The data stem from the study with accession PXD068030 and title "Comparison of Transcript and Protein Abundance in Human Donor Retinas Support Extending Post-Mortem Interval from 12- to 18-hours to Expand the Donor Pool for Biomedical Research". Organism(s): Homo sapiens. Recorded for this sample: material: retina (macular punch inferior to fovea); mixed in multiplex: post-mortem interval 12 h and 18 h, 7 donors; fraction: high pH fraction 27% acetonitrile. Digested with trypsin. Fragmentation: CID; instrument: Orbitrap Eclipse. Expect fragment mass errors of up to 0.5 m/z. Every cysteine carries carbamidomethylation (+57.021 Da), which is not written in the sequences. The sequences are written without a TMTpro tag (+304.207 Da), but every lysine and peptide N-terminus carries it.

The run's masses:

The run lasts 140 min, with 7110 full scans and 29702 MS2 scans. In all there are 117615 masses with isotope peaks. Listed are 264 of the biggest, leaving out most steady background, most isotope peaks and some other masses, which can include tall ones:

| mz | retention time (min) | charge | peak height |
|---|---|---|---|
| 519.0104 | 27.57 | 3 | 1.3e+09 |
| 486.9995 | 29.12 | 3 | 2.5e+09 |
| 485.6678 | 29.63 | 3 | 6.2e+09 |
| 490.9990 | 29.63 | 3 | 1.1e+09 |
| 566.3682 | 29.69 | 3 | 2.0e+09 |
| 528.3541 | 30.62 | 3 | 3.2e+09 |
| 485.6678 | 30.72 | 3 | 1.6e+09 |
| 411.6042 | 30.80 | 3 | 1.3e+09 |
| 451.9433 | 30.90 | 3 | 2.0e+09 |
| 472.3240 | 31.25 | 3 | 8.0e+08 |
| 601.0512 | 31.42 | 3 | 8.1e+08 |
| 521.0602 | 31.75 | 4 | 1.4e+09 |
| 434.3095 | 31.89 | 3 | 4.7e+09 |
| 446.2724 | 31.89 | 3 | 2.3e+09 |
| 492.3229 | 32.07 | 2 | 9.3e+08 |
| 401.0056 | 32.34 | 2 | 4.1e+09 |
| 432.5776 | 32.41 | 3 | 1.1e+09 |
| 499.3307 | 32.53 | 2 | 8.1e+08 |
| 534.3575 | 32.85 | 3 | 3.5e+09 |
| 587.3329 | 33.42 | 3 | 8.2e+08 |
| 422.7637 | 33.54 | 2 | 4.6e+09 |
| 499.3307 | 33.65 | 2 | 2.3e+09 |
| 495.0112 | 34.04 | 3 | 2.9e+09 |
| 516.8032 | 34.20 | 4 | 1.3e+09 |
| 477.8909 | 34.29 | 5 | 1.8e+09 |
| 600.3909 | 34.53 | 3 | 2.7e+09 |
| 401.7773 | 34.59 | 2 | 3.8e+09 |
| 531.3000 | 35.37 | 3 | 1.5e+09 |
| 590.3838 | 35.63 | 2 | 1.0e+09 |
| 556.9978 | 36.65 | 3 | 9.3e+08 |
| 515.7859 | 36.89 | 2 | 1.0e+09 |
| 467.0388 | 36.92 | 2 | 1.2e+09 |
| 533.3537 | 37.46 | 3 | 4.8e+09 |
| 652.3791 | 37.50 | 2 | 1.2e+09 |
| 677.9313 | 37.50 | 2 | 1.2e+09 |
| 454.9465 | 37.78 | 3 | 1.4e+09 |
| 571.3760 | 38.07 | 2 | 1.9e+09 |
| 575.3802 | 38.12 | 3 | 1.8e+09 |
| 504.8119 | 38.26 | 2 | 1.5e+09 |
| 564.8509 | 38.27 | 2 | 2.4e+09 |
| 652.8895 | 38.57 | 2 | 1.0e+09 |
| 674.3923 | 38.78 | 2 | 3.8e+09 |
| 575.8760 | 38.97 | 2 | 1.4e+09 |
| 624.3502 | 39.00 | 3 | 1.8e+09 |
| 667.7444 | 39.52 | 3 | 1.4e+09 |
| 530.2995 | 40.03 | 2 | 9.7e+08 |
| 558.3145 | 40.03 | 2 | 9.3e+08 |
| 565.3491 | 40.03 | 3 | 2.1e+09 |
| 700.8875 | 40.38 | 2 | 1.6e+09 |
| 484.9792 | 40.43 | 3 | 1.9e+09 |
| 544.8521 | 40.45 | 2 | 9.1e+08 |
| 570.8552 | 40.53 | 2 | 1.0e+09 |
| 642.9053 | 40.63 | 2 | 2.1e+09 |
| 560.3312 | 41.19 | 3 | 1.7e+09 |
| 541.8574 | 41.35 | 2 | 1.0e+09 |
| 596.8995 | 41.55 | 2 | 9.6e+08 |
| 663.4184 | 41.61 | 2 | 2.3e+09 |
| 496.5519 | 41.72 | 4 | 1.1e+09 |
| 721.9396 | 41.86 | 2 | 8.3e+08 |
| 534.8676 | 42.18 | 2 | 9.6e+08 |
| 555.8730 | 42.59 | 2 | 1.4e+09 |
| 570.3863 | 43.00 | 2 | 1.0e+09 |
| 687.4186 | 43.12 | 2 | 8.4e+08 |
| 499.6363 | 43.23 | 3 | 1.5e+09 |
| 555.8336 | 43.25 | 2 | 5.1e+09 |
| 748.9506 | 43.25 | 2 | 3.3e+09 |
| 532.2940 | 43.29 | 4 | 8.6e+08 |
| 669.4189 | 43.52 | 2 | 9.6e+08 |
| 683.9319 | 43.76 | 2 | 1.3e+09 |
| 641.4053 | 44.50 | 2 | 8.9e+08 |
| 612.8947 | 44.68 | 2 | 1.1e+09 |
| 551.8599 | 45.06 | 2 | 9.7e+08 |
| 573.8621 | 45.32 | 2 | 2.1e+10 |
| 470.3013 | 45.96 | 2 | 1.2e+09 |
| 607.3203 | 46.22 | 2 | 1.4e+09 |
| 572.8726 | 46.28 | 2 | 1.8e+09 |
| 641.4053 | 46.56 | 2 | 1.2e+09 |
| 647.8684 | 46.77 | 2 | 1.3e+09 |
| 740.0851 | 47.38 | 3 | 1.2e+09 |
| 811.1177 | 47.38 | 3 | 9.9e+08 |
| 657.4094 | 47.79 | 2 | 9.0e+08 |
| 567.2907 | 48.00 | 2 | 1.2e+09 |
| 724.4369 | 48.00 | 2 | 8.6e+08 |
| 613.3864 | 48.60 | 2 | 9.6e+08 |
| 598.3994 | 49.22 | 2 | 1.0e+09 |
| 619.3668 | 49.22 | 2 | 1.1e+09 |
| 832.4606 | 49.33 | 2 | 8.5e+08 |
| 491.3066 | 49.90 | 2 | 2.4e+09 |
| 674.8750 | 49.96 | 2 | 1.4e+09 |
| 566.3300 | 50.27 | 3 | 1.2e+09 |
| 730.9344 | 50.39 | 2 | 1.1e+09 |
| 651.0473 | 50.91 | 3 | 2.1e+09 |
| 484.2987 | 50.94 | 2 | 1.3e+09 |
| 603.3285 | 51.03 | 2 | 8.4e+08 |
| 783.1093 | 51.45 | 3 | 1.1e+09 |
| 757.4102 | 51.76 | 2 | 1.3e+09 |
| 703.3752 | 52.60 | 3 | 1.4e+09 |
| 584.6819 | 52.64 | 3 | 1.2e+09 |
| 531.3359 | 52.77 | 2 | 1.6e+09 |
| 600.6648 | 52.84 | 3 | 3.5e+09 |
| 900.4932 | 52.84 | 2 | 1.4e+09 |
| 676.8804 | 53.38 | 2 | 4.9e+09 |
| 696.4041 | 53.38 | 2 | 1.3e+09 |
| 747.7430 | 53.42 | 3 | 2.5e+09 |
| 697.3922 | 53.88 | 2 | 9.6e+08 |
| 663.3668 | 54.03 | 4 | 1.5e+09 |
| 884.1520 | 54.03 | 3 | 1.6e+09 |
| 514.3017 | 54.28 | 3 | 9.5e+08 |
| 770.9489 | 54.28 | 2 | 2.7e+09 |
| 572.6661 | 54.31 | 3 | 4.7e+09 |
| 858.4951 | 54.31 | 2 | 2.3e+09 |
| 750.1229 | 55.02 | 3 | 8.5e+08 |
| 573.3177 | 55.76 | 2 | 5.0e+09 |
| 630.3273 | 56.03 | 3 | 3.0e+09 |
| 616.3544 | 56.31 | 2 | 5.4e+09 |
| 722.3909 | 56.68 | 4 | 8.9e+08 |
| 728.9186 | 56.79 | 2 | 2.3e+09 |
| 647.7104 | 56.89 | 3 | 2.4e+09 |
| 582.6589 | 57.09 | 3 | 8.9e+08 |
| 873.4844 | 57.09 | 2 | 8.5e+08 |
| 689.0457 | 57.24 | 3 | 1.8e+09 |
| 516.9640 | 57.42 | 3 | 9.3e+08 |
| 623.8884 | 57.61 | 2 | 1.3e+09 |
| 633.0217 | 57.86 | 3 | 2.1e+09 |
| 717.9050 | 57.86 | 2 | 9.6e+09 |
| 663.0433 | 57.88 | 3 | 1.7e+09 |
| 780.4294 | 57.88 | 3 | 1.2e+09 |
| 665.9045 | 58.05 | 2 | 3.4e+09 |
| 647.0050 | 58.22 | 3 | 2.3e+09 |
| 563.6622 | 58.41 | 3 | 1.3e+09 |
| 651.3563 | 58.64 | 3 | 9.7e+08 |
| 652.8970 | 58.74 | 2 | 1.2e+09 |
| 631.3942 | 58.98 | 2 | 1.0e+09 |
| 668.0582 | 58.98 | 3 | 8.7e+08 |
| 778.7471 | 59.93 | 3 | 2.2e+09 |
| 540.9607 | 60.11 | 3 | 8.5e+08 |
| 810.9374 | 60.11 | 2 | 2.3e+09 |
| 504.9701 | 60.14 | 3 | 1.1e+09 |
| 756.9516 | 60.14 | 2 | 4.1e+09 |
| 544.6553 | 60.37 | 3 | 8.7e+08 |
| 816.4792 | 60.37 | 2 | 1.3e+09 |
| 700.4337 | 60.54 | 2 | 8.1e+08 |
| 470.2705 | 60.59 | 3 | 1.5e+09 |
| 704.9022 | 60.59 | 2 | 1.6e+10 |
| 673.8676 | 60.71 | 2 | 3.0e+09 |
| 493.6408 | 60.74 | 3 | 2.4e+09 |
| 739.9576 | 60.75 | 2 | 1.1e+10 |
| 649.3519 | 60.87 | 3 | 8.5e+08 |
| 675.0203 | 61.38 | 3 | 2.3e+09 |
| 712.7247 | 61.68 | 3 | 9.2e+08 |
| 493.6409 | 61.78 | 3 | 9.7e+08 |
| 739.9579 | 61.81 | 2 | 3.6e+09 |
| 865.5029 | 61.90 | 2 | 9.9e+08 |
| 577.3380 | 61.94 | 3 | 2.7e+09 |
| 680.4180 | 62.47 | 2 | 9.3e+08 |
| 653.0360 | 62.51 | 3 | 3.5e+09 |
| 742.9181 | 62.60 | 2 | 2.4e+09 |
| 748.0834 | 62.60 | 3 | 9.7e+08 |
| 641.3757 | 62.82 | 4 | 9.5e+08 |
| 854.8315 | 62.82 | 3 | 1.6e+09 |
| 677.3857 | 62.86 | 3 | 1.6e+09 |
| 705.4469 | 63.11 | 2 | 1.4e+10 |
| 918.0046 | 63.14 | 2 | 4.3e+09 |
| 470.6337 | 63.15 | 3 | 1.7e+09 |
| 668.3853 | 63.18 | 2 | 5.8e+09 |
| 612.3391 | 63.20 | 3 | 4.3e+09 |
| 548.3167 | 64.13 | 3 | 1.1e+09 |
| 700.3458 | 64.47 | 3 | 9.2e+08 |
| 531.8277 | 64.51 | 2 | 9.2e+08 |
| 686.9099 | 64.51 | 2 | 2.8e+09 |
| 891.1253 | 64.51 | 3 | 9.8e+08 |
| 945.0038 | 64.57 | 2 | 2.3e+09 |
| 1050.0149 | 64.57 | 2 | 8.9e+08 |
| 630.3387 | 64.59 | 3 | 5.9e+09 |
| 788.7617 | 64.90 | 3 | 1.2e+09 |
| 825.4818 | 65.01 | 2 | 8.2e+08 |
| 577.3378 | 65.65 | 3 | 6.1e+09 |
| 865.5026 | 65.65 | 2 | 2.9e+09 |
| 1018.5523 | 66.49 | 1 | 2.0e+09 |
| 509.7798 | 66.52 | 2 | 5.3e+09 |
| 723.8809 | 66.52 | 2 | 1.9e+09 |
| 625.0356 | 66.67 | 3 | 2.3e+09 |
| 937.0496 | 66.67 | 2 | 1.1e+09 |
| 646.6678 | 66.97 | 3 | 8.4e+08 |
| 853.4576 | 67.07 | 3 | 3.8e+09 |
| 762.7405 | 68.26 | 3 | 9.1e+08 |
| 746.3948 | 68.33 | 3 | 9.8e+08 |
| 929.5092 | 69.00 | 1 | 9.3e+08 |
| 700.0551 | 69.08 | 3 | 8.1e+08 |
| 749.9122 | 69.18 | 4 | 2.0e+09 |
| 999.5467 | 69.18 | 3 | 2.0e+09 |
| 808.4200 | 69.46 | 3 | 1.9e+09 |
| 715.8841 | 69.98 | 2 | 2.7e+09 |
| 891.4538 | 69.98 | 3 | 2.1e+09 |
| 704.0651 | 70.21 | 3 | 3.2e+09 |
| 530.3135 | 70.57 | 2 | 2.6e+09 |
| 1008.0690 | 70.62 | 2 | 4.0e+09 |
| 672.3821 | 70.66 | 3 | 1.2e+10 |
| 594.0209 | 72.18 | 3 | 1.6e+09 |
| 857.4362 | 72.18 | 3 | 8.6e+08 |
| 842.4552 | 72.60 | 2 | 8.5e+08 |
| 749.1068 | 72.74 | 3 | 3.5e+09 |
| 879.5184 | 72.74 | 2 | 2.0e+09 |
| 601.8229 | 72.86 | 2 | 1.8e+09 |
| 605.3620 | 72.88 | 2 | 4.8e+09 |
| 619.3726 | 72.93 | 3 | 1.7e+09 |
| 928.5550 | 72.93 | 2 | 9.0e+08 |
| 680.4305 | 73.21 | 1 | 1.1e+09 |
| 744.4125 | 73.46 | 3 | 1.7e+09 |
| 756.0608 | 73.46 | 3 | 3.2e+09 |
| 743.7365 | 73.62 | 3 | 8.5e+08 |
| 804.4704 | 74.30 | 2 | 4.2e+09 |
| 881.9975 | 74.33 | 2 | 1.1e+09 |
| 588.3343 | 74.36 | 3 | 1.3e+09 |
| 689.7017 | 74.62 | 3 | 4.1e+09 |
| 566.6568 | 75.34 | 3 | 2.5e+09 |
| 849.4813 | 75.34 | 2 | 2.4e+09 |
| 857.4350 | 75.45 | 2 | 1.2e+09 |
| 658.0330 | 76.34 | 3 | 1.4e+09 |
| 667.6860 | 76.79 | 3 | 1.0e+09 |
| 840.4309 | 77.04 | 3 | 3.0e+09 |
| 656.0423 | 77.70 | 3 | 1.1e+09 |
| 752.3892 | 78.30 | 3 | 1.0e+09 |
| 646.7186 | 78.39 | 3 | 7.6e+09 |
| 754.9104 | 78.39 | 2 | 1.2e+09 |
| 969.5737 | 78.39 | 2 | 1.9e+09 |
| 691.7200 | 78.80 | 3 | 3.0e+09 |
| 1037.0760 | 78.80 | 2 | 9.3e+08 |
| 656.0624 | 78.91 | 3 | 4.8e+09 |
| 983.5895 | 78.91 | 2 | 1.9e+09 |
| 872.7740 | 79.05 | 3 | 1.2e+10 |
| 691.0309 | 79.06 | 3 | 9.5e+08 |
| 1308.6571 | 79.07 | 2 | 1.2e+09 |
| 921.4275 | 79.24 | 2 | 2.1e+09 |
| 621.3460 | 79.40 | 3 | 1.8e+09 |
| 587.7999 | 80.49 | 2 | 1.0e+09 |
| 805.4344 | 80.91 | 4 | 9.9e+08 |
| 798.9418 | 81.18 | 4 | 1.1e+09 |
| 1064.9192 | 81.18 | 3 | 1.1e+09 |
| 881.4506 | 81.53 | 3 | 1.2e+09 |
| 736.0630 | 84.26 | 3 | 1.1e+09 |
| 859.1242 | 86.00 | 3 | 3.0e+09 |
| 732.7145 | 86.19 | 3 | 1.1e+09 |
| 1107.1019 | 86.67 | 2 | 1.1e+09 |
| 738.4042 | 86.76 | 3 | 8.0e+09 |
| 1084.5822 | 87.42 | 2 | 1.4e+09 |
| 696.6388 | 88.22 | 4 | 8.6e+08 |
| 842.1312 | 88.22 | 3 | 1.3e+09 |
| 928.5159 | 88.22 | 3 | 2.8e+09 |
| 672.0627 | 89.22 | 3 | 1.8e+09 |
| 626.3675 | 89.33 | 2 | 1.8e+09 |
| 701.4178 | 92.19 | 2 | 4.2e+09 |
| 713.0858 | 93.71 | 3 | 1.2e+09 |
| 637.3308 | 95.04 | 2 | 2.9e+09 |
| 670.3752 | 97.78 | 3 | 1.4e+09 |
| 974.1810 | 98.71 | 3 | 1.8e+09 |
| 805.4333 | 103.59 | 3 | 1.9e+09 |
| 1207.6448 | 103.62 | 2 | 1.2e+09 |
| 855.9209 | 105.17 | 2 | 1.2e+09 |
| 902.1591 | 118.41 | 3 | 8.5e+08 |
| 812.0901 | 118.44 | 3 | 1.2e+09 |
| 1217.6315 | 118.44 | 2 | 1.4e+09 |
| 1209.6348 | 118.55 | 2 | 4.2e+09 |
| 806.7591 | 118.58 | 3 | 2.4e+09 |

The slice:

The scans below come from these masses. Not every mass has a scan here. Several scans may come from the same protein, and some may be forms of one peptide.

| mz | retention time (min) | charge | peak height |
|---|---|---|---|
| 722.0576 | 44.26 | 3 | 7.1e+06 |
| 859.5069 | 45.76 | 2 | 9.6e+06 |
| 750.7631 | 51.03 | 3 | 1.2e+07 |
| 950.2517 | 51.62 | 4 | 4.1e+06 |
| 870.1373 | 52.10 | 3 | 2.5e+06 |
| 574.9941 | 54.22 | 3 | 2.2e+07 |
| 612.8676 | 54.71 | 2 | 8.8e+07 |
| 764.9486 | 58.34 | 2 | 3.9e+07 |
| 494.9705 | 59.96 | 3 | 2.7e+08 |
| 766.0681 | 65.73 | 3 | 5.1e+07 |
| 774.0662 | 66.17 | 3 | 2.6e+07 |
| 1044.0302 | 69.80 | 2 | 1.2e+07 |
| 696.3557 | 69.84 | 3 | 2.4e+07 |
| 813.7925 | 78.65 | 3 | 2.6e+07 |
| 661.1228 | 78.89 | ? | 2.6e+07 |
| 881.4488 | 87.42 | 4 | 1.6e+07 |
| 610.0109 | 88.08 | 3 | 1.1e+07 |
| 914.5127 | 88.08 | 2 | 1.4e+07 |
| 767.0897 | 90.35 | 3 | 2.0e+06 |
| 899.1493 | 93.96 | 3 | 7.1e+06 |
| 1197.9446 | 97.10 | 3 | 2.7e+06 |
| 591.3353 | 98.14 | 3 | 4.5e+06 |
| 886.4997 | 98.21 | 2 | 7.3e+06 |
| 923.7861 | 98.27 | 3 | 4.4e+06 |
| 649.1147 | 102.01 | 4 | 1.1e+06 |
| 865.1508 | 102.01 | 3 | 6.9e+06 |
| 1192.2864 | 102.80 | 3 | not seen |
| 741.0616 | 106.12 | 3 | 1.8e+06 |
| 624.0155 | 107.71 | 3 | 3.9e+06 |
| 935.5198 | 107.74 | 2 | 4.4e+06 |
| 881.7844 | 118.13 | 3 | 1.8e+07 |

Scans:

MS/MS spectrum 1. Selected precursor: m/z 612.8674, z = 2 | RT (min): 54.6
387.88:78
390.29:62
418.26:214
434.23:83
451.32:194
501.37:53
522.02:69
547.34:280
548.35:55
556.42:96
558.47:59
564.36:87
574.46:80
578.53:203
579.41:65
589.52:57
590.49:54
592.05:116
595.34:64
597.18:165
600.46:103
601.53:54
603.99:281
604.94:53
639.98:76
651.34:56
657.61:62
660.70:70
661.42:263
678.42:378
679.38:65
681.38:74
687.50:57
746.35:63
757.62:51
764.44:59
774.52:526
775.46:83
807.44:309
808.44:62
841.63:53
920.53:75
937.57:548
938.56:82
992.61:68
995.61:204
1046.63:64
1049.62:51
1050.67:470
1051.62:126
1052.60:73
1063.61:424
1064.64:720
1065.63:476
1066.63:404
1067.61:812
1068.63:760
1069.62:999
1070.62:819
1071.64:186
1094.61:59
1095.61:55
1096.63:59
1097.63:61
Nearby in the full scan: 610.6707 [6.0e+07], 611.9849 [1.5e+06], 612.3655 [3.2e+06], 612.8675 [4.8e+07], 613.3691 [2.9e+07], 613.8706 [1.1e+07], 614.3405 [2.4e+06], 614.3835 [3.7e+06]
Fragment assignments: 451.32 y3 +YIR, 564.36 y4 +I, 678.42 y5 +N, 807.44 y6 +E, 418.26 b1 +I, 547.34 b2 +E, 661.42 b3 +N, 774.52 b4 +I, 937.57 b5 +Y, 1050.67 b6 +I, 434.23 y3-NH3, 920.53 b5-NH3, 390.29 a1, 603.99 p-H2O++, 548.35 b2 M+1, 679.38 y5 M+1, 775.46 b4 M+1, 808.44 y6 M+1, 938.56 b5 M+1, 1051.62 b6 M+1
Hits:
1) IENIYIR, 99%
Protein: Long-chain-fatty-acid--CoA ligase 6 (ACSL6, Q9UKU0)

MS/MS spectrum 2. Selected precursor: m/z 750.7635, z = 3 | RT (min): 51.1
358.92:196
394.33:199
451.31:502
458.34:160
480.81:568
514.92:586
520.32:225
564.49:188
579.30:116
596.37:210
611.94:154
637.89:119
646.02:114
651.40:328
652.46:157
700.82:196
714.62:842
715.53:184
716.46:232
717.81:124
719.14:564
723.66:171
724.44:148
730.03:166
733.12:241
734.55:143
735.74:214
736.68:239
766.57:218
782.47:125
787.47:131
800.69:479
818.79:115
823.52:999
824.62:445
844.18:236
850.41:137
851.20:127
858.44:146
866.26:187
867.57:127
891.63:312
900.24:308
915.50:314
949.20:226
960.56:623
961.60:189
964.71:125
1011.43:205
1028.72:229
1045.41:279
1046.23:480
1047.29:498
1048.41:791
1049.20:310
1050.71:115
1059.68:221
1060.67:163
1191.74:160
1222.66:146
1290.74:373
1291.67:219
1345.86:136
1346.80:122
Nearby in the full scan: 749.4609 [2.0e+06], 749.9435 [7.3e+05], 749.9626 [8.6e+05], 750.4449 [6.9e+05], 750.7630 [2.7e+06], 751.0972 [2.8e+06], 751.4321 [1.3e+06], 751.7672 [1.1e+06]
Fragment assignments: 451.31 y1 +K, 564.49 y2 +L, 651.40 y3 +S, 766.57 y4 +D, 823.52 y5 +G, 960.56 y6 +H, 480.81 y6++, 1059.68 y7 +V, 1222.66 y8 +Y, 611.94 y8++, 866.26 y13++, 520.32 b2 +SQ, 716.46 b4 +PV, 787.47 b5 +A, 915.50 b6 +Q, 1028.72 b7 +I, 514.92 b7++, 1191.74 b8 +Y, 596.37 b8++, 1290.74 b9 +V, 646.02 b9++, 714.62 b10++ +H, 800.69 b12++ +GD, 844.18 b13++ +S, 900.24 b14++ +L, 891.63 b14-H2O++, 652.46 y3 M+1, 824.62 y5 M+1, 961.60 y6 M+1, 1060.67 y7 M+1, 1291.67 b9 M+1
Hits:
1) SQPVAQIYVHGDSLK, 99%
Protein: Long-chain-fatty-acid--CoA ligase 6 (ACSL6, Q9UKU0)

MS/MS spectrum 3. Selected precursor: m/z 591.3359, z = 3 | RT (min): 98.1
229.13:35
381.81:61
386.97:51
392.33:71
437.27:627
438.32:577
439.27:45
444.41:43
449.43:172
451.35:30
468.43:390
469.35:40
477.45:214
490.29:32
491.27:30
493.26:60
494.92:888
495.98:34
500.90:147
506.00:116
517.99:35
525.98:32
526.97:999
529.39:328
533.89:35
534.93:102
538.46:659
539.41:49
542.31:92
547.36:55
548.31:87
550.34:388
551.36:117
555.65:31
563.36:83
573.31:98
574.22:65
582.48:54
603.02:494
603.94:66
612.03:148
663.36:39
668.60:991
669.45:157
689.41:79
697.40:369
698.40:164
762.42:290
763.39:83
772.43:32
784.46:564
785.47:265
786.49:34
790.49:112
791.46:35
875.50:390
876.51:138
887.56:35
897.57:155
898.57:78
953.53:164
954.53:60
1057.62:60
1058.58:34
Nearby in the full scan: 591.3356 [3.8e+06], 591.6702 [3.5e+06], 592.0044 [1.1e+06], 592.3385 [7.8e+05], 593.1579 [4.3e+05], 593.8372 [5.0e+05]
Fragment assignments: 437.27 y4, 550.34 y5 +L, 697.40 y6 +F, 784.46 y7 +S, 897.57 y8 +I, 449.43 y8++, 506.00 y9++ +L, 548.31 b2 +QD, 663.36 b3 +D, 762.42 b4 +V, 875.50 b5 +L, 494.92 b6++ +I, 538.46 b7++ +S, 612.03 b8++ +F, 668.60 b9++ +L, 1057.62 b7-H2O, 529.39 b7-H2O++, 603.02 b8-H2O++, 551.36 y5 M+1, 698.40 y6 M+1, 763.39 b4 M+1, 785.47 y7 M+1, 876.51 b5 M+1, 898.57 y8 M+1
Hits:
1) QDDVLISFLPLAH, 99%
Protein: Long-chain-fatty-acid--CoA ligase 6 (ACSL6, Q9UKU0)

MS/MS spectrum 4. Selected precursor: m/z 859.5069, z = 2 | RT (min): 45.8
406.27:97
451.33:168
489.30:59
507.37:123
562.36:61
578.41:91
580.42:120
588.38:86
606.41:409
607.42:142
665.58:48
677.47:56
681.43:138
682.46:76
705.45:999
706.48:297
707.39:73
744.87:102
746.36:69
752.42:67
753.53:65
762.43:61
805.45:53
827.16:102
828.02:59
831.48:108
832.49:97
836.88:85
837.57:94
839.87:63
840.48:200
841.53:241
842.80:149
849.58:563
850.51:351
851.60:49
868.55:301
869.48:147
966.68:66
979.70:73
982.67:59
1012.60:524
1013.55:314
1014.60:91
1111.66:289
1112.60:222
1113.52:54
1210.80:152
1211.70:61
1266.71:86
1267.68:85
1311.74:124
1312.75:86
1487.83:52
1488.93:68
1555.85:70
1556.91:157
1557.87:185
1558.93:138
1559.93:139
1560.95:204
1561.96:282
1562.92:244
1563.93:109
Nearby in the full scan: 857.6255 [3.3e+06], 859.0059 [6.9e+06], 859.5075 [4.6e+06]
Fragment assignments: -
Hits: no reliable match

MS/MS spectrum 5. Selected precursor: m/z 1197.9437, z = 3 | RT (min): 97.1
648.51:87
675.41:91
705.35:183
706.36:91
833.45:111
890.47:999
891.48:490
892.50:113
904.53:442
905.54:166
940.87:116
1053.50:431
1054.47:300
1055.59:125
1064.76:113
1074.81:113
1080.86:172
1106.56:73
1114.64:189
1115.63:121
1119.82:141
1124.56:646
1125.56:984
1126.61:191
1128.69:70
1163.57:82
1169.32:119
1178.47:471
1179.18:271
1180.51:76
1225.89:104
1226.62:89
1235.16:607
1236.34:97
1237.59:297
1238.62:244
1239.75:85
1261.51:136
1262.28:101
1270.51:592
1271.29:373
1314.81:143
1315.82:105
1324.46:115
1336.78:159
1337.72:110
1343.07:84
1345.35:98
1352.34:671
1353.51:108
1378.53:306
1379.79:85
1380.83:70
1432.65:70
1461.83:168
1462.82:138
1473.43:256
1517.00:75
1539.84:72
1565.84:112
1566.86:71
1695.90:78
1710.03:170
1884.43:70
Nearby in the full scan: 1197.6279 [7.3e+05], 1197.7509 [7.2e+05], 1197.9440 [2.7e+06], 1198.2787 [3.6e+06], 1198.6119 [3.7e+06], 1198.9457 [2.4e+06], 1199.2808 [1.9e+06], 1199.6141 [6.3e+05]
Fragment assignments: 705.35 y7, 833.45 y8 +Q, 890.47 y9 +G, 1053.50 y10 +Y, 1124.56 y11 +A, 1237.59 y12 +I, 1336.78 y13 +V, 1565.84 y15 +TQ, 675.41 b3 +ELQ, 904.53 b6 +AGT, 1114.64 b8 +PL, 1314.81 b10 +SL, 1461.83 b11 +F, 1064.76 b17++, 1128.69 b18++ +Q, 1178.47 b19++ +V, 1270.51 b21++ +IA, 1106.56 y11-H2O, 1119.82 b18-H2O++, 1169.32 b19-H2O++, 1225.89 b20-H2O++, 706.36 y7 M+1, 891.48 y9 M+1, 905.54 b6 M+1, 1054.47 y10 M+1, 1115.63 b8 M+1, 1238.62 y12 M+1, 1315.82 b10 M+1, 1337.72 y13 M+1, 1462.82 b11 M+1, 1566.86 y15 M+1
Hits:
1) ELQAGTPLSLFGDTYETQVIAYGQGSSEGLR, 90%
Protein: 3-hydroxyanthranilate 3,4-dioxygenase (HAAO, P46952)

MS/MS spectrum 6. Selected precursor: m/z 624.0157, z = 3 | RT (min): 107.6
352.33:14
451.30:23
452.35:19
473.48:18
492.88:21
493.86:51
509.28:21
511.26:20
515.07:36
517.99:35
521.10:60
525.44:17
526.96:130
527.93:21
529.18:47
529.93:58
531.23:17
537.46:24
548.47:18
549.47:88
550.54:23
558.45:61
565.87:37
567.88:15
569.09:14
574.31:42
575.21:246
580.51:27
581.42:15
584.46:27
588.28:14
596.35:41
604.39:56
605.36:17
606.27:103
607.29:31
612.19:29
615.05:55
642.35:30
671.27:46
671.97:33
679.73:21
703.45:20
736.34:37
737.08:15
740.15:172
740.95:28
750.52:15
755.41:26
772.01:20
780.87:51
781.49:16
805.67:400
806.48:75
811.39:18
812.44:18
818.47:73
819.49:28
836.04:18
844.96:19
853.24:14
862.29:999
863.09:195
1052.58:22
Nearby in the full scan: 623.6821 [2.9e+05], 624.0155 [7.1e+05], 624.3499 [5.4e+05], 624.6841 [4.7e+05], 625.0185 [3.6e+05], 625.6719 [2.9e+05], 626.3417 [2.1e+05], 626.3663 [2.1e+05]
Fragment assignments: 529.18 y4, 642.35 y5 +L, 755.41 y6 +L, 1052.58 y9 +PSL, 526.96 y9++, 584.46 y10++ +D, 604.39 b3 +AVE, 818.47 b5 +VD, 558.45 b8++ +PSL, 615.05 b9++ +L, 740.15 b11++ +LH, 805.67 b12++ +M, 862.29 b13++ +L, 511.26 y4-H2O, 575.21 y10-H2O++, 549.47 b8-H2O++, 606.27 b9-H2O++ or b9-NH3++, 605.36 b3 M+1, 819.49 b5 M+1
Hits:
1) AVEVDPSLLLHMLE, 99%
Protein: Death domain-containing protein CRADD (CRADD, P78560)

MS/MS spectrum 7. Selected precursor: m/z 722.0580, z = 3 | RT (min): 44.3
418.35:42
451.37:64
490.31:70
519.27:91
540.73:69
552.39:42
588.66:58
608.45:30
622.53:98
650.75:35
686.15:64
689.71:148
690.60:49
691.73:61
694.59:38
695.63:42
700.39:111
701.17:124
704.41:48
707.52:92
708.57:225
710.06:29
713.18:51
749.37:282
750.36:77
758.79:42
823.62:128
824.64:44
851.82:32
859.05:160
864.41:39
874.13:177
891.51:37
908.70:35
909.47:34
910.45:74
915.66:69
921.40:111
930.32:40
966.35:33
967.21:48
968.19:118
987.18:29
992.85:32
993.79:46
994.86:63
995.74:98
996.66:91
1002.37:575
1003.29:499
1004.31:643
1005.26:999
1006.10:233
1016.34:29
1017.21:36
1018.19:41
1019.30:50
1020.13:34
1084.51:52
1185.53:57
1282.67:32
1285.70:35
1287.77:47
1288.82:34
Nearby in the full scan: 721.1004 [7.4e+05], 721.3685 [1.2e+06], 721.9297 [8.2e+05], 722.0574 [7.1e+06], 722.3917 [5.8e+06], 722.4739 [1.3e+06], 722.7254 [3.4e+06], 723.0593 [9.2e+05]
Fragment assignments: 519.27 y4, 749.37 y6 +TE, 864.41 y7 +D, 921.40 y8 +G, 1084.51 y9 +Y, 1185.53 y10 +T, 874.13 y12++ +KE, 418.35 b1 +I, 622.53 b5++, 708.57 b7++ +GD, 823.62 b9++ +TE, 859.05 b10++ +A, 915.66 b11++ +I, 995.74 b12++ +C, 750.36 y6 M+1
Hits:
1) IKETYGDTEAICR, 99%
Protein: Plasma membrane calcium-transporting ATPase 2 (ATP2B2, Q01814)

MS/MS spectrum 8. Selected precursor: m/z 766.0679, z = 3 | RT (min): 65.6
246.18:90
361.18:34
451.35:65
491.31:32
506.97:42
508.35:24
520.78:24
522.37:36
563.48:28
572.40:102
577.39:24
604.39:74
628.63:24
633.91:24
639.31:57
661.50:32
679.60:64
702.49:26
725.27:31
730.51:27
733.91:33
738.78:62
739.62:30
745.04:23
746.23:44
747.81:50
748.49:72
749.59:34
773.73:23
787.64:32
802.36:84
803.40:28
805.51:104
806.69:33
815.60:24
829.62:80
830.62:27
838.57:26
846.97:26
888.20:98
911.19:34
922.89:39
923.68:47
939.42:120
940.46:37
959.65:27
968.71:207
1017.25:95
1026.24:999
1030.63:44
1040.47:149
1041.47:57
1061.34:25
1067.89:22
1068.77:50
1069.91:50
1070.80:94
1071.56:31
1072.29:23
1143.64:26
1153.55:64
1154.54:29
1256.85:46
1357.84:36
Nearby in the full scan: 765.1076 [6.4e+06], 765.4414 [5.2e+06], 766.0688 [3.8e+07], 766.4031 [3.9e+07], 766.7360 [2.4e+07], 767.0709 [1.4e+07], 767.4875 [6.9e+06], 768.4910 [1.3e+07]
Fragment assignments: 246.18 y2 +AR, 361.18 y3 +D, 639.31 y5 +YD, 802.36 y6 +Y, 939.42 y7 +H, 1040.47 y8 +T, 520.78 y8++, 1153.55 y9 +L, 577.39 y9++, 633.91 y10++ +L, 846.97 y15++, 491.31 b2 +SV, 604.39 b3 +I, 661.50 b4 +G, 748.49 b5 +S, 805.51 b6 +G, 1030.63 b8 +PQ, 1143.64 b9 +L, 572.40 b9++, 1256.85 b10 +L, 1357.84 b11 +T, 679.60 b11++, 829.62 b13++ +HY, 911.19 b14++ +Y, 968.71 b15++ +D, 1026.24 b16++ +D, 730.51 b5-H2O, 1017.25 b16-H2O++, 749.59 b5 M+1, 803.40 y6 M+1, 806.69 b6 M+1, 940.46 y7 M+1, 1041.47 y8 M+1, 1154.54 y9 M+1
Hits:
1) SVIGSGPQLLTHYYDDAR, 99%
Protein: Long-chain-fatty-acid--CoA ligase 6 (ACSL6, Q9UKU0)

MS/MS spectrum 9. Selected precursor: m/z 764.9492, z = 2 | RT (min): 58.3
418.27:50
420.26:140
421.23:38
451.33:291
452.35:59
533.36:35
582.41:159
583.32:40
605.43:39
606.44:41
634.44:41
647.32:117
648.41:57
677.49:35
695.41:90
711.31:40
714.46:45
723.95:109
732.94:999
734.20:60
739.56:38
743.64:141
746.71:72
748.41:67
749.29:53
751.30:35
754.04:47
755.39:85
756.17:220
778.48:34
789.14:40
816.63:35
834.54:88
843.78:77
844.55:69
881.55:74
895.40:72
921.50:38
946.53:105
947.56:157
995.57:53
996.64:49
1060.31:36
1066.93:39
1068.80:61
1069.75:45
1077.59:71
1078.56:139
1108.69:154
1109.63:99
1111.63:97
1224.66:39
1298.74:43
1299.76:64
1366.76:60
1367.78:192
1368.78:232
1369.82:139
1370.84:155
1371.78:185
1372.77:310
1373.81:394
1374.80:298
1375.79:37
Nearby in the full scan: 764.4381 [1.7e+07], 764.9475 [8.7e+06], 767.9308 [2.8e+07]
Fragment assignments: 451.33 y1 +K, 582.41 y2 +M, 695.41 y3 +L, 1111.63 y7, 418.27 b1 +L, 634.44 b3 +SE, 834.54 b5 +AE, 947.56 b6 +L, 1078.56 b7 +M, 606.44 a3, 756.17 p-H2O++, 452.35 y1 M+1, 583.32 y2 M+1
Hits:
1) LSEAELMK, 98%
Protein: Optineurin (OPTN, Q96CV9)

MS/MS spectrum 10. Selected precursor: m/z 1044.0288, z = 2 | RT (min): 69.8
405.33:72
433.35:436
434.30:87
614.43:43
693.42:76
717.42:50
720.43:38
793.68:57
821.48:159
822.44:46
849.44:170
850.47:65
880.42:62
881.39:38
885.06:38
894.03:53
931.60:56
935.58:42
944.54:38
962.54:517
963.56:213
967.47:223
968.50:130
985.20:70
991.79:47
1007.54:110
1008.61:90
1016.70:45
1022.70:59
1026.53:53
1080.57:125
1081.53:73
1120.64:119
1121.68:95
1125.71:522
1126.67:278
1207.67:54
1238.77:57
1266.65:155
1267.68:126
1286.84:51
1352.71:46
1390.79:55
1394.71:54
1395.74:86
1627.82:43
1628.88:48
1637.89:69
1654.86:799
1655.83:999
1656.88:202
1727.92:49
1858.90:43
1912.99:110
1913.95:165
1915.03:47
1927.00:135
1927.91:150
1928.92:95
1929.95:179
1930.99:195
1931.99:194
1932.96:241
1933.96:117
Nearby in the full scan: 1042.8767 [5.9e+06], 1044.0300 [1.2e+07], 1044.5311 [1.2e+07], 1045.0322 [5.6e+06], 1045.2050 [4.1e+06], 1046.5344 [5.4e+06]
Fragment assignments: 717.42 y6, 880.42 y7 +Y, 967.47 y8 +S, 1080.57 y9 +L, 1266.65 y10 +W, 1394.71 y11 +Q, 1654.86 y13 +PY, 433.35 b1 +Q, 693.42 b3 +PY, 821.48 b4 +Q, 1007.54 b5 +W, 1120.64 b6 +L, 1207.67 b7 +S, 1627.82 b10 +YQE, 1912.99 b13 +VAD, 1637.89 y13-NH3, 1352.71 b8-H2O, 405.33 a1, 434.30 b1 M+1, 822.44 b4 M+1, 881.39 y7 M+1, 968.50 y8 M+1, 1081.53 y9 M+1, 1121.68 b6 M+1, 1267.68 y10 M+1, 1628.88 b10 M+1, 1655.83 y13 M+1
Hits:
1) QPYQWLSYQEVADR, 99%
Protein: Long-chain-fatty-acid--CoA ligase 6 (ACSL6, Q9UKU0)

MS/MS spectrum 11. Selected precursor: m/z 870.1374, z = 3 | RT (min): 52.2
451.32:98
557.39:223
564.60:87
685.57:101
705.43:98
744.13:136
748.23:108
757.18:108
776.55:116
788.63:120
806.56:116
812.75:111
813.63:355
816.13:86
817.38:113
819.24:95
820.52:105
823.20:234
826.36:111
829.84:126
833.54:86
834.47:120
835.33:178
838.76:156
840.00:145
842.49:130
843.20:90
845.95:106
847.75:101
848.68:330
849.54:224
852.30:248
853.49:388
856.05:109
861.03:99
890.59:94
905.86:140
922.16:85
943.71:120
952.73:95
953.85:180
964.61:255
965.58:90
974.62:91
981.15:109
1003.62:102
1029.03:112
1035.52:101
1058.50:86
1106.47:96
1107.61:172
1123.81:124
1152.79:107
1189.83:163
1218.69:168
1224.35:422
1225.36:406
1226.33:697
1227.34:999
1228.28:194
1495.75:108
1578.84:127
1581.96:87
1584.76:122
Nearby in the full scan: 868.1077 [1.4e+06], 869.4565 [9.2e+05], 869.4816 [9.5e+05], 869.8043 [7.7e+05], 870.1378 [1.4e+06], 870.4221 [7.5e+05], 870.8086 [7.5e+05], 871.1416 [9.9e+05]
Fragment assignments: 451.32 y1 +K, 557.39 y4++ +KET, 744.13 y7++ +EED, 823.20 y9++ +SA, 974.62 y12++ +STD, 1495.75 b11, 1029.03 b13++ +KE, 964.61 b6 or b12++
Hits:
1) GLWSTDSAEEDKETK, 99%
Protein: M-phase phosphoprotein 8 (MPHOSPH8, Q99549)

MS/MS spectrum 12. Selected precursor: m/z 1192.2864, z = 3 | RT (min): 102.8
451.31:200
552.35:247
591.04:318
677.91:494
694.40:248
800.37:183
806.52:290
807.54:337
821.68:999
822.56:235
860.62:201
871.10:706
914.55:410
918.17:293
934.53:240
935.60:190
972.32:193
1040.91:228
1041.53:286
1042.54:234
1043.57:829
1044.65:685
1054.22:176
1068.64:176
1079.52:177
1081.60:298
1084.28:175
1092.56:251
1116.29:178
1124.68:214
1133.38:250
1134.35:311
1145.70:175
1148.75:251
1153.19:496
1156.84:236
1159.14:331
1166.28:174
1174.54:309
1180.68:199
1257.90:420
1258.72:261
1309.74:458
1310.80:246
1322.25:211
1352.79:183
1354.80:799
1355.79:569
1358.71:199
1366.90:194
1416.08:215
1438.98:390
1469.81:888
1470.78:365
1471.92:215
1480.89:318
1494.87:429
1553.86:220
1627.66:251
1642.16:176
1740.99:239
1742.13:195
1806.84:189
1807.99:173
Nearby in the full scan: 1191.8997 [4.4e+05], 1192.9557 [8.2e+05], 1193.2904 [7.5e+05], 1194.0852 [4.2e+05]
Fragment assignments: 451.31 y1 +K, 552.35 y2 +T, 800.37 y4 +TF, 914.55 y5 +N, 1043.57 y6 +E, 1354.80 y9 +PTI, 677.91 y9++, 1469.81 y10 +D, 860.62 y12++ +SY, 918.17 y13++ +D, 1040.91 y15++ +FV, 806.52 b5, 934.53 b6 +Q, 1081.60 b7 +F, 1180.68 b8 +V, 591.04 b8++, 1309.74 b9 +E, 1366.90 b10 +G, 1494.87 b11 +Q, 821.68 b12++ +F, 1740.99 b13 +V, 871.10 b13++, 972.32 b15++ +DS, 1438.98 b23++, 1124.68 y17-H2O++, 1322.25 b21-H2O++, 1553.86 b25-H2O++, 1257.90 b20-H2O++ or y8, 1044.65 y6 M+1, 1310.80 b9 M+1, 1355.79 y9 M+1, 1470.78 y10 M+1, 1742.13 b13 M+1
Hits:
1) SSLTIQFVEGQFVDSYDPTIENTFTK, 99%
Protein: GTP-binding protein Rheb (RHEB, Q15382)

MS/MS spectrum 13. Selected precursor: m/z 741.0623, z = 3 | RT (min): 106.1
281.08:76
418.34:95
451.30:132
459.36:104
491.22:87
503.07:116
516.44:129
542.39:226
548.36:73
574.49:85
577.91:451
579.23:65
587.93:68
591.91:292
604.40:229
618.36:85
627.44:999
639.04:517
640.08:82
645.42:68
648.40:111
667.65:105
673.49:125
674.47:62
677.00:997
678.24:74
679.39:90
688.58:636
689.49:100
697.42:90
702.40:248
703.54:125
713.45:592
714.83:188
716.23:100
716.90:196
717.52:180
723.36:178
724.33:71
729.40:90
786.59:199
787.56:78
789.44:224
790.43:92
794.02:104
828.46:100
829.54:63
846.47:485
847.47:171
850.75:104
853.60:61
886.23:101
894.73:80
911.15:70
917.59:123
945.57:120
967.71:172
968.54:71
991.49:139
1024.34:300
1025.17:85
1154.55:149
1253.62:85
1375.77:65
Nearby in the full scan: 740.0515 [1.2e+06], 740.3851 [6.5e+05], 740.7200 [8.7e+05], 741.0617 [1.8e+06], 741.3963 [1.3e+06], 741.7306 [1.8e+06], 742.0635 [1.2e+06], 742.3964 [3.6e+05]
Fragment assignments: 516.44 y4, 645.42 y5 +E, 702.40 y6 +G, 789.44 y7 +S, 846.47 y8 +G, 945.57 y9 +V, 418.34 b1 +L, 673.49 b4 +LAA, 786.59 b5 +L, 917.59 b6 +M, 639.04 b9++ +DDE, 1375.77 b10 +V, 688.58 b10++, 716.90 b11++ +G, 853.60 b14++ +SGE, 911.15 b15++ +D, 967.71 b16++ +L, 1024.34 b17++ +L, 828.46 y8-H2O, 679.39 b10-H2O++, 574.49 a3, 674.47 b4 M+1, 703.54 y6 M+1, 787.56 b5 M+1, 790.43 y7 M+1, 829.54 y8-H2O M+1, 847.47 y8 M+1
Hits:
1) LLAALMDDEVGSGEDLLR, 99%
Protein: Talin-2 (TLN2, Q9Y4G6)

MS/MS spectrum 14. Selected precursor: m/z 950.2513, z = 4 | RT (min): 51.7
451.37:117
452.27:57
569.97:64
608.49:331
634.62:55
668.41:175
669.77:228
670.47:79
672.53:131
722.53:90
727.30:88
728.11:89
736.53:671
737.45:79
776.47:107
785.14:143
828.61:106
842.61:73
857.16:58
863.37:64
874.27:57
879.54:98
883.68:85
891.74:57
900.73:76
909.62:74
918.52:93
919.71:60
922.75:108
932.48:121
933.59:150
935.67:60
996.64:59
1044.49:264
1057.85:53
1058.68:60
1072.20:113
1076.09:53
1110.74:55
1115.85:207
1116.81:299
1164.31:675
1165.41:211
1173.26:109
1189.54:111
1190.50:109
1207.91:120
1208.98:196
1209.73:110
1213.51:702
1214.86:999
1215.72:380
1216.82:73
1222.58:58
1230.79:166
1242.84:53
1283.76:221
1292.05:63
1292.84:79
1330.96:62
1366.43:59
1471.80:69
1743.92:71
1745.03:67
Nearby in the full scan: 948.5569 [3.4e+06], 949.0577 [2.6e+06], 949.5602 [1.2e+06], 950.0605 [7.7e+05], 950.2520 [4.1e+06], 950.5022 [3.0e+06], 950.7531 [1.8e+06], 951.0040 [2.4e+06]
Fragment assignments: 451.37 y1 +K, 883.68 y2 +K, 996.64 y3 +L, 569.97 y5++ +AA, 634.62 y6++ +E, 842.61 y10++, 935.67 y12++ +GE, 1072.20 y15++ +GSE, 1164.31 y17++ +PS, 1292.05 y19++ +QQ, 1044.49 y21+++ +KD, 668.41 b3 +FTD, 608.49 b5++ +KD, 672.53 b6++ +Q, 1471.80 b7 +Q, 736.53 b7++, 828.61 b9++ +PS, 857.16 b10++ +G, 900.73 b11++ +S, 1173.26 b16++, 1230.79 b17++ +D, 1330.96 b19++ +AE, 1366.43 b20++ +A, 785.14 b8++ or y9++, 1115.85 y16++ or b15++
Hits:
1) FTDKDQQPSGSEGEDDDAEAALKK, 99%
Protein: THUMP domain-containing protein 1 (THUMPD1, Q9NXG2)

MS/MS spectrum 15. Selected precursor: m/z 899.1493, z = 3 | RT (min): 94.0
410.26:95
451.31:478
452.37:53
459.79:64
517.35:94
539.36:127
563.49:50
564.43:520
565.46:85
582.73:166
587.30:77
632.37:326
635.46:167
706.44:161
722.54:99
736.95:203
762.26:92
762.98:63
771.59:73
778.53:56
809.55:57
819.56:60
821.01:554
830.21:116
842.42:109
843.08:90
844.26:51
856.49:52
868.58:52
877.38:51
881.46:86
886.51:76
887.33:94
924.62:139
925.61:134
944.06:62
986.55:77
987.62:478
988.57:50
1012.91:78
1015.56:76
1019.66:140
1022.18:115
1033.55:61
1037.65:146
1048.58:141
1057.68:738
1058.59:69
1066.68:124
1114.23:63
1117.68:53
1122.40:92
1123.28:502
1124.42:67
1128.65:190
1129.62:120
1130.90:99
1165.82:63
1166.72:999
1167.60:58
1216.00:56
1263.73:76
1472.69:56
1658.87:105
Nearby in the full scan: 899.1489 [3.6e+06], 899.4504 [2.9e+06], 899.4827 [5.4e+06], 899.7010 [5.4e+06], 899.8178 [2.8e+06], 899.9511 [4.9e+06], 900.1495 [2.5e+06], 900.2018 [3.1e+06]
Fragment assignments: 451.31 y1 +K, 564.43 y2 +L, 635.46 y3 +A, 722.54 y4 +S, 809.55 y5 +S, 924.62 y6 +D, 1037.65 y7 +L, 868.58 b5, 1015.56 b6 +F, 1128.65 b7 +I, 1472.69 b10 +DQT, 736.95 b10++, 1658.87 b12 +SV, 830.21 b12++, 886.51 b13++ +L, 944.06 b14++ +D, 987.62 b15++ +S, 1066.68 b17++ +SA, 1123.28 b18++ +L, 1019.66 y7-H2O, 771.59 b11-H2O++, 821.01 b12-H2O++, 1022.18 b16-H2O++, 1057.68 b17-H2O++, 1114.23 b18-H2O++, 452.37 y1 M+1, 565.46 y2 M+1, 1129.62 b7 M+1
Hits:
1) VDDFSFIDQTSVLDSSALK, 99%
Protein: Uncharacterized protein KIAA1671 (KIAA1671, Q9BY89)

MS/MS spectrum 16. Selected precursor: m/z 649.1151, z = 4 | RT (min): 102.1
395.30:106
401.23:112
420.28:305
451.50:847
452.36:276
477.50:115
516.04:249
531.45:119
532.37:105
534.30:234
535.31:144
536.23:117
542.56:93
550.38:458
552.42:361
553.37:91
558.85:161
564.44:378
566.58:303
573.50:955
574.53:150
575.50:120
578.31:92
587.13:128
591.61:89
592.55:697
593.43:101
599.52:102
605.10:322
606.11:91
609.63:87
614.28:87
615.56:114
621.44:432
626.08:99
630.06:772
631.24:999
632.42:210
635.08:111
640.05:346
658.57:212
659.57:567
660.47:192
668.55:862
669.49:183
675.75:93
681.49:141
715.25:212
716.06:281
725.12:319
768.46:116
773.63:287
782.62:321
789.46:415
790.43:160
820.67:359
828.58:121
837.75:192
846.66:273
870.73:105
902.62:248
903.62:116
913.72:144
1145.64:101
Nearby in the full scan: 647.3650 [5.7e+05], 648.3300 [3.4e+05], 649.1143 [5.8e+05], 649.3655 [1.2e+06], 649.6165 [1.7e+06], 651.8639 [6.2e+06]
Fragment assignments: 451.50 y1 +K, 552.42 y2 +T, 681.49 y3 +E, 768.46 y4 +S, 591.61 y7++ +QVW, 640.05 y8++ +P, 668.55 y9++ +G, 725.12 y10++ +L, 782.62 y11++ +D, 846.66 y12++ +Q, 531.45 b2 +II, 789.46 b4 +EE, 902.62 b5 +L, 1145.64 b7 +QD, 630.06 b8++ +L, 658.57 b9++ +G, 820.67 b12++ +PQV, 913.72 b13++ +W, 452.36 y1 M+1, 553.37 y2 M+1, 790.43 b4 M+1, 903.62 b5 M+1
Hits:
1) IIEELQDLGPQVWSETK, 99%
Protein: Isoform 2 of Protein OS-9 (OS9, Q13438-2) (or a close relative)

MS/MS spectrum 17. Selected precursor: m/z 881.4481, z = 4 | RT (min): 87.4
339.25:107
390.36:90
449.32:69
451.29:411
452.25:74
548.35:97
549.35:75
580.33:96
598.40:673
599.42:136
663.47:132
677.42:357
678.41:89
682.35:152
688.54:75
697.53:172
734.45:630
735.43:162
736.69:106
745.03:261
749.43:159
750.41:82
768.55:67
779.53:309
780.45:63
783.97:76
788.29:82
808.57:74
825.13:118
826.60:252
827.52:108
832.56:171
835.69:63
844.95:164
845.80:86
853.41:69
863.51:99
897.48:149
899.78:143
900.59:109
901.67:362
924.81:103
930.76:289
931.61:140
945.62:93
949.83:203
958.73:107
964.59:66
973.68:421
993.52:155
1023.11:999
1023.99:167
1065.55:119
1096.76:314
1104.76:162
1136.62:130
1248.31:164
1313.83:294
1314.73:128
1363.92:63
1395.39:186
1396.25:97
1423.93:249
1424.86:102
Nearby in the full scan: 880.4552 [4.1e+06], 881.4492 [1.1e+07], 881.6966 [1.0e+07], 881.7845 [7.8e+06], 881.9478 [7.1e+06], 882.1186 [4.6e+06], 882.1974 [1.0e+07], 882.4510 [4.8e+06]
Fragment assignments: 451.29 y1 +K, 580.33 y2 +E, 677.42 y3 +P, 339.25 y3++, 734.45 y4 +G, 663.47 b6++, 745.03 b7++ +Y, 844.95 b9++ +SL, 901.67 b10++ +L, 958.73 b11++ +N, 1023.11 b12++ +E, 1104.76 b13++ +Y, 1248.31 b16++ +GDD, 1395.39 b18++ +MY, 1423.93 b19++ +G, 897.48 y5 or b2, 1313.83 y20++ or b17++, 452.25 y1 M+1, 678.41 y3 M+1, 735.43 y4 M+1
Hits:
1) KCVEEAYSLLNEYGDDMYGPEK, 99%
Protein: THUMP domain-containing protein 1 (THUMPD1, Q9NXG2)

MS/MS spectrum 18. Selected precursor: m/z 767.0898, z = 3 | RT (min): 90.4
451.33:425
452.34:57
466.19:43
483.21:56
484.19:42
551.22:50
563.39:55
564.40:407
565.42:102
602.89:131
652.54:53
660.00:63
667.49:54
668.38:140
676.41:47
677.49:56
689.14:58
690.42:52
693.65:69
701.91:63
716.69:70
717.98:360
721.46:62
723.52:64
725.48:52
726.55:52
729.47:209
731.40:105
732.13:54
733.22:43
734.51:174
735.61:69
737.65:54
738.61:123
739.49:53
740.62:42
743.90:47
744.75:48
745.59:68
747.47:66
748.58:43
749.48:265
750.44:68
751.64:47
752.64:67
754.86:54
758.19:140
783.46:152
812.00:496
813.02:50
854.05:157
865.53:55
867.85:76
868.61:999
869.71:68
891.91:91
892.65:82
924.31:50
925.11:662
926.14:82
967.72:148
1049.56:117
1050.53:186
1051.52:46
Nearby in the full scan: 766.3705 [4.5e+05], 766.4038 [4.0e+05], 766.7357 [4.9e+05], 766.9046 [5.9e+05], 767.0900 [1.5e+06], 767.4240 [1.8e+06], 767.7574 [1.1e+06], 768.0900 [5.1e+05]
Fragment assignments: 451.33 y1 +K, 564.40 y2 +L, 677.49 y3 +I, 734.51 y4 +G, 865.53 y5 +M, 602.89 b9++, 668.38 b10++ +M, 717.98 b11++ +V, 783.46 b12++ +M, 812.00 b13++ +G, 868.61 b14++ +I, 925.11 b15++ +L, 452.34 y1 M+1, 565.42 y2 M+1, 735.61 y4 M+1
Hits:
1) ESGPLESEAMVMGILK, 90%
Protein: DIS3-like exonuclease 2 (DIS3L2, Q8IYB7)

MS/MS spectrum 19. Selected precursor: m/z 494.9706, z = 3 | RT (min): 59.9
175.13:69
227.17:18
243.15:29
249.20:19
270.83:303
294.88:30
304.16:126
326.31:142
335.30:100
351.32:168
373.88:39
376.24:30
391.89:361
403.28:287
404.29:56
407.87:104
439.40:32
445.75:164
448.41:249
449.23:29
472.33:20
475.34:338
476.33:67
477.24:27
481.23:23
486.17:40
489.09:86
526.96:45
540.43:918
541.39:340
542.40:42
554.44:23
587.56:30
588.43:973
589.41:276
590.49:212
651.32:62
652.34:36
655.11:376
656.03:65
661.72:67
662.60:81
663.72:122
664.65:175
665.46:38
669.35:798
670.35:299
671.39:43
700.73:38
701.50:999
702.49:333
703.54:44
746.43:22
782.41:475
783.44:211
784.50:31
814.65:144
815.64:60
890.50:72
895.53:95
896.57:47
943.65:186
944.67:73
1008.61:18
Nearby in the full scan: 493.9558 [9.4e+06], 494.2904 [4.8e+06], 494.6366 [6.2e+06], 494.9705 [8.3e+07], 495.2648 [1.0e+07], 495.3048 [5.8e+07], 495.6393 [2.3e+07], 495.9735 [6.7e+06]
Fragment assignments: 175.13 y1 +R, 304.16 y2 +E, 403.28 y3 +V, 540.43 y4 +H, 270.83 y4++, 669.35 y5 +E, 335.30 y5++, 782.41 y6 +L, 391.89 y6++, 895.53 y7 +L, 448.41 y7++, 1008.61 y8 +L, 554.44 y9++ +V, 376.24 b1 +A, 475.34 b2 +V, 588.43 b3 +L, 701.50 b4 +L, 351.32 b4++, 814.65 b5 +L, 407.87 b5++, 943.65 b6 +E, 472.33 b6++, 655.11 b9++ +HVE, 651.32 y5-H2O, 326.31 y5-H2O++, 489.09 p-H2O+++, 404.29 y3 M+1, 476.33 b2 M+1, 541.39 y4 M+1, 589.41 b3 M+1, 670.35 y5 M+1, 702.49 b4 M+1, 783.44 y6 M+1, 815.64 b5 M+1, 896.57 y7 M+1, 944.67 b6 M+1
Hits:
1) AVLLLEHVER, 99%
Protein: Long-chain-fatty-acid--CoA ligase 6 (ACSL6, Q9UKU0)

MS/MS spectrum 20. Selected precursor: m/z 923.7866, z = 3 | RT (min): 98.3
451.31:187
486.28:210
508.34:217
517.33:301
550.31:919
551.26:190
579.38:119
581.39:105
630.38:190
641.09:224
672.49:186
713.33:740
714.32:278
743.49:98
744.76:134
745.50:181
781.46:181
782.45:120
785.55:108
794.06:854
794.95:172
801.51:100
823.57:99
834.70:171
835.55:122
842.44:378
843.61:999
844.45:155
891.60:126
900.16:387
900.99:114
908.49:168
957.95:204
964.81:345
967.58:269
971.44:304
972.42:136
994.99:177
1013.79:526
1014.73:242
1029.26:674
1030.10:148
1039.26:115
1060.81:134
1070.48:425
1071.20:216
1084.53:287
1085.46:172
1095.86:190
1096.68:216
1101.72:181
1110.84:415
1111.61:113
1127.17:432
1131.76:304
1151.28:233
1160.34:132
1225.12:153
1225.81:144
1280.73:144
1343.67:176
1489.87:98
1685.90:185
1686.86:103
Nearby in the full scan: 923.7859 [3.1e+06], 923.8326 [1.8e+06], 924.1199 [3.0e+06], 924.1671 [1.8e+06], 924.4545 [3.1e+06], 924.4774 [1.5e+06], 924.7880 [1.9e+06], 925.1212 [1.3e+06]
Fragment assignments: 550.31 y4, 713.33 y5 +Y, 842.44 y6 +E, 971.44 y7 +E, 486.28 y7++, 1084.53 y8 +L, 994.99 y16++, 581.39 b2 +LY, 781.46 b4 +SL, 967.58 b6 +SV, 1343.67 b9 +DNF, 794.06 b11++ +NE, 1685.90 b12 +V, 843.61 b12++, 900.16 b13++ +L, 964.81 b14++ +E, 1029.26 b15++ +E, 1110.84 b16++ +Y, 834.70 b12-H2O++, 1101.72 b16-H2O++, 551.26 y4 M+1, 714.32 y5 M+1, 972.42 y7 M+1, 1085.46 y8 M+1, 1686.86 b12 M+1
Hits:
1) LYSLSVDNFNEVLEEYPM(+15.99)MR, 50%
2) LYSLSVDNFNEVLEEYPMM(+15.99)R, 45%
Protein: Potassium/sodium hyperpolarization-activated cyclic nucleotide-gated channel 1 (HCN1, O60741) (or a close relative)

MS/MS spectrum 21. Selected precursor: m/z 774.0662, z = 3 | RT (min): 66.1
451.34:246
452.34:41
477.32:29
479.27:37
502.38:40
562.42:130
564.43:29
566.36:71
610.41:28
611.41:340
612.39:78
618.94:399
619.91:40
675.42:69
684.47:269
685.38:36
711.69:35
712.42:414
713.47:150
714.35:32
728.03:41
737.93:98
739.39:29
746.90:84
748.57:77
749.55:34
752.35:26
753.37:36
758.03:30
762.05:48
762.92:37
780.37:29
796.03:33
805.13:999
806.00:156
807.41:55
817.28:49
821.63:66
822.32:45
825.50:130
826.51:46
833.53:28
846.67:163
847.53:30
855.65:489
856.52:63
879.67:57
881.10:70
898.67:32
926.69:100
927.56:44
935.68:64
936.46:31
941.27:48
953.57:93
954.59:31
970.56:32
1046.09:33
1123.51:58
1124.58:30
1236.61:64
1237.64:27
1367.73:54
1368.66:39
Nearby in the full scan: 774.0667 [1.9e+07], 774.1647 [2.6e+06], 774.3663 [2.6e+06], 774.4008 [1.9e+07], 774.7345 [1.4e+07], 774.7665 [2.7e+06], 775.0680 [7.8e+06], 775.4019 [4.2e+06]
Fragment assignments: 451.34 y1 +K, 611.41 y2 +C, 712.42 y3 +T, 825.50 y4 +L, 953.57 y5 +Q, 477.32 y5++, 479.27 b2 +SS, 675.42 b4 +PV, 1123.51 b8, 562.42 b8++, 1236.61 b9 +L, 618.94 b9++, 1367.73 b10 +M, 684.47 b10++, 805.13 b12++ +QL, 855.65 b13++ +T, 846.67 b13-H2O++, 926.69 b14-H2O++, 452.34 y1 M+1, 612.39 y2 M+1, 713.47 y3 M+1, 826.51 y4 M+1, 954.59 y5 M+1, 1124.58 b8 M+1, 1237.64 b9 M+1, 1368.66 b10 M+1
Hits:
1) SSPVM(+15.99)EGDLMQLTCK, 98%
Protein: Cell adhesion molecule 2 (CADM2, Q8N3J6)

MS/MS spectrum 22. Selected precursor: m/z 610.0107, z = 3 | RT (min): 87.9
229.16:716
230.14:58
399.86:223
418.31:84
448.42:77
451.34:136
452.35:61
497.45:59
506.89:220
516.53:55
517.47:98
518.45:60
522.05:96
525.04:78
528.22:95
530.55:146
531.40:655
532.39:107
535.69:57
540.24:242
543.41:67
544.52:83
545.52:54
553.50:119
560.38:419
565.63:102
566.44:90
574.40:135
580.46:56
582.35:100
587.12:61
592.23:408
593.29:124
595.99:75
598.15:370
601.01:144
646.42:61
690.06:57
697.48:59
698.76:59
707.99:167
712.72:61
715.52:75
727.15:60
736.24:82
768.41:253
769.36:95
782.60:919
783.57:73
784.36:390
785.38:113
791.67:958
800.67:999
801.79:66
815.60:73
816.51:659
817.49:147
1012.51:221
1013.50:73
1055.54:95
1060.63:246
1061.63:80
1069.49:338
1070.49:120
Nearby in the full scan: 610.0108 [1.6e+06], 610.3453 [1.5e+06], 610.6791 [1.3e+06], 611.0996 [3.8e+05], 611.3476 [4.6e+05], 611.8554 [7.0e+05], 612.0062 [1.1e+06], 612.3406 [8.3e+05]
Fragment assignments: 229.16 y2 +PL, 543.41 y5 +EGQ, 768.41 y7 +PQ, 1012.51 y9 +PF, 418.31 b1 +I, 531.40 b2 +I, 715.52 b4 +PS, 816.51 b5 +T, 1060.63 b7 +PF, 707.99 b10++ +PQE, 800.67 b12++ +GQ, 697.48 b4-H2O, 522.05 b7-H2O++, 791.67 b12-H2O++, 532.39 b2 M+1, 769.36 y7 M+1, 817.49 b5 M+1, 1013.50 y9 M+1, 1061.63 b7 M+1
Hits:
1) IIPSTPFPQEGQPL, 99%
Protein: Cell adhesion molecule 2 (CADM2, Q8N3J6)

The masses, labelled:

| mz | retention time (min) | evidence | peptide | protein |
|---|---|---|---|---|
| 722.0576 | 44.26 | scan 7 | IKETYGDTEAICR | ATP2B2 |
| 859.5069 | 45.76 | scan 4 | unknown | - |
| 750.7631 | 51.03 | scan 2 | SQPVAQIYVHGDSLK | ACSL6 |
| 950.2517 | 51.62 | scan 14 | FTDKDQQPSGSEGEDDDAEAALKK | THUMPD1 |
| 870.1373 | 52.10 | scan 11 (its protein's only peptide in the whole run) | GLWSTDSAEEDKETK | MPHOSPH8 (rests on one peptide) |
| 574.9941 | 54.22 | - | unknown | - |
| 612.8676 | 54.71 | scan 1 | IENIYIR | ACSL6 |
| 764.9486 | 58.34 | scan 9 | LSEAELMK | OPTN |
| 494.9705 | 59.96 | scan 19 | AVLLLEHVER | ACSL6 |
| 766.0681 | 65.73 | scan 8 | SVIGSGPQLLTHYYDDAR | ACSL6 |
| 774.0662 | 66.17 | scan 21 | SSPVM(+15.99)EGDLMQLTCK | CADM2 |
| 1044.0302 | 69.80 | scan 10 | QPYQWLSYQEVADR | ACSL6 |
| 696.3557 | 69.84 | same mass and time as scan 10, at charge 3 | QPYQWLSYQEVADR | ACSL6 |
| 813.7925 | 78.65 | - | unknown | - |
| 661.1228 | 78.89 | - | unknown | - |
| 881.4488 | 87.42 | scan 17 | KCVEEAYSLLNEYGDDMYGPEK | THUMPD1 |
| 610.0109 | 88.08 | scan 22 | IIPSTPFPQEGQPL | CADM2 |
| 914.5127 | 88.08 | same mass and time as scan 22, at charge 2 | IIPSTPFPQEGQPL | CADM2 |
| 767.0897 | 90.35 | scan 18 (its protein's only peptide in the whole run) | ESGPLESEAMVMGILK | DIS3L2 (rests on one peptide) |
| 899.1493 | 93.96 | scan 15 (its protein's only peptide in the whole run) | VDDFSFIDQTSVLDSSALK | KIAA1671 (rests on one peptide) |
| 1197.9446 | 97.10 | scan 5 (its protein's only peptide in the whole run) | ELQAGTPLSLFGDTYETQVIAYGQGSSEGLR | HAAO (rests on one peptide) |
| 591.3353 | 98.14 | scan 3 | QDDVLISFLPLAH | ACSL6 |
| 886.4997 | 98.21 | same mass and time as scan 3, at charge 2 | QDDVLISFLPLAH | ACSL6 |
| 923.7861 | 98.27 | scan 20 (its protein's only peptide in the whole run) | LYSLSVDNFNEVLEEYPM(+15.99)MR (site uncertain) | HCN1 (or a close relative) (rests on one peptide) |
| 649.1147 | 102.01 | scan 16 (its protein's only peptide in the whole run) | IIEELQDLGPQVWSETK | OS9 (or a close relative) (rests on one peptide) |
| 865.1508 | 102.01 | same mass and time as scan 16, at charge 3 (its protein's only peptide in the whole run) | IIEELQDLGPQVWSETK | OS9 (or a close relative) (rests on one peptide) |
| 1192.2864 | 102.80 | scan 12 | SSLTIQFVEGQFVDSYDPTIENTFTK | RHEB |
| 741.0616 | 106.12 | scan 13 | LLAALMDDEVGSGEDLLR | TLN2 |
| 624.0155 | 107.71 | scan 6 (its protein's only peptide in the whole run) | AVEVDPSLLLHMLE | CRADD (rests on one peptide) |
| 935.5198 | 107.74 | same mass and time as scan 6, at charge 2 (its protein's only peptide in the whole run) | AVEVDPSLLLHMLE | CRADD (rests on one peptide) |
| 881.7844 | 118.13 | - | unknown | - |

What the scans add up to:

- Scans 1, 2, 3, 8, 10 and 19: 6 peptides of Long-chain-fatty-acid--CoA ligase 6 (ACSL6, Q9UKU0). These scans cover residues 73-90, 116-129, 206-215, 312-324 and 573-594 of its 697 residues.
- Scans 14 and 17: 2 peptides of THUMP domain-containing protein 1 (THUMPD1, Q9NXG2). These scans cover residues 56-101 of its 353 residues.
- Scans 21 and 22: 2 peptides of Cell adhesion molecule 2 (CADM2, Q8N3J6). These scans cover residues 133-147 and 231-244 of its 435 residues.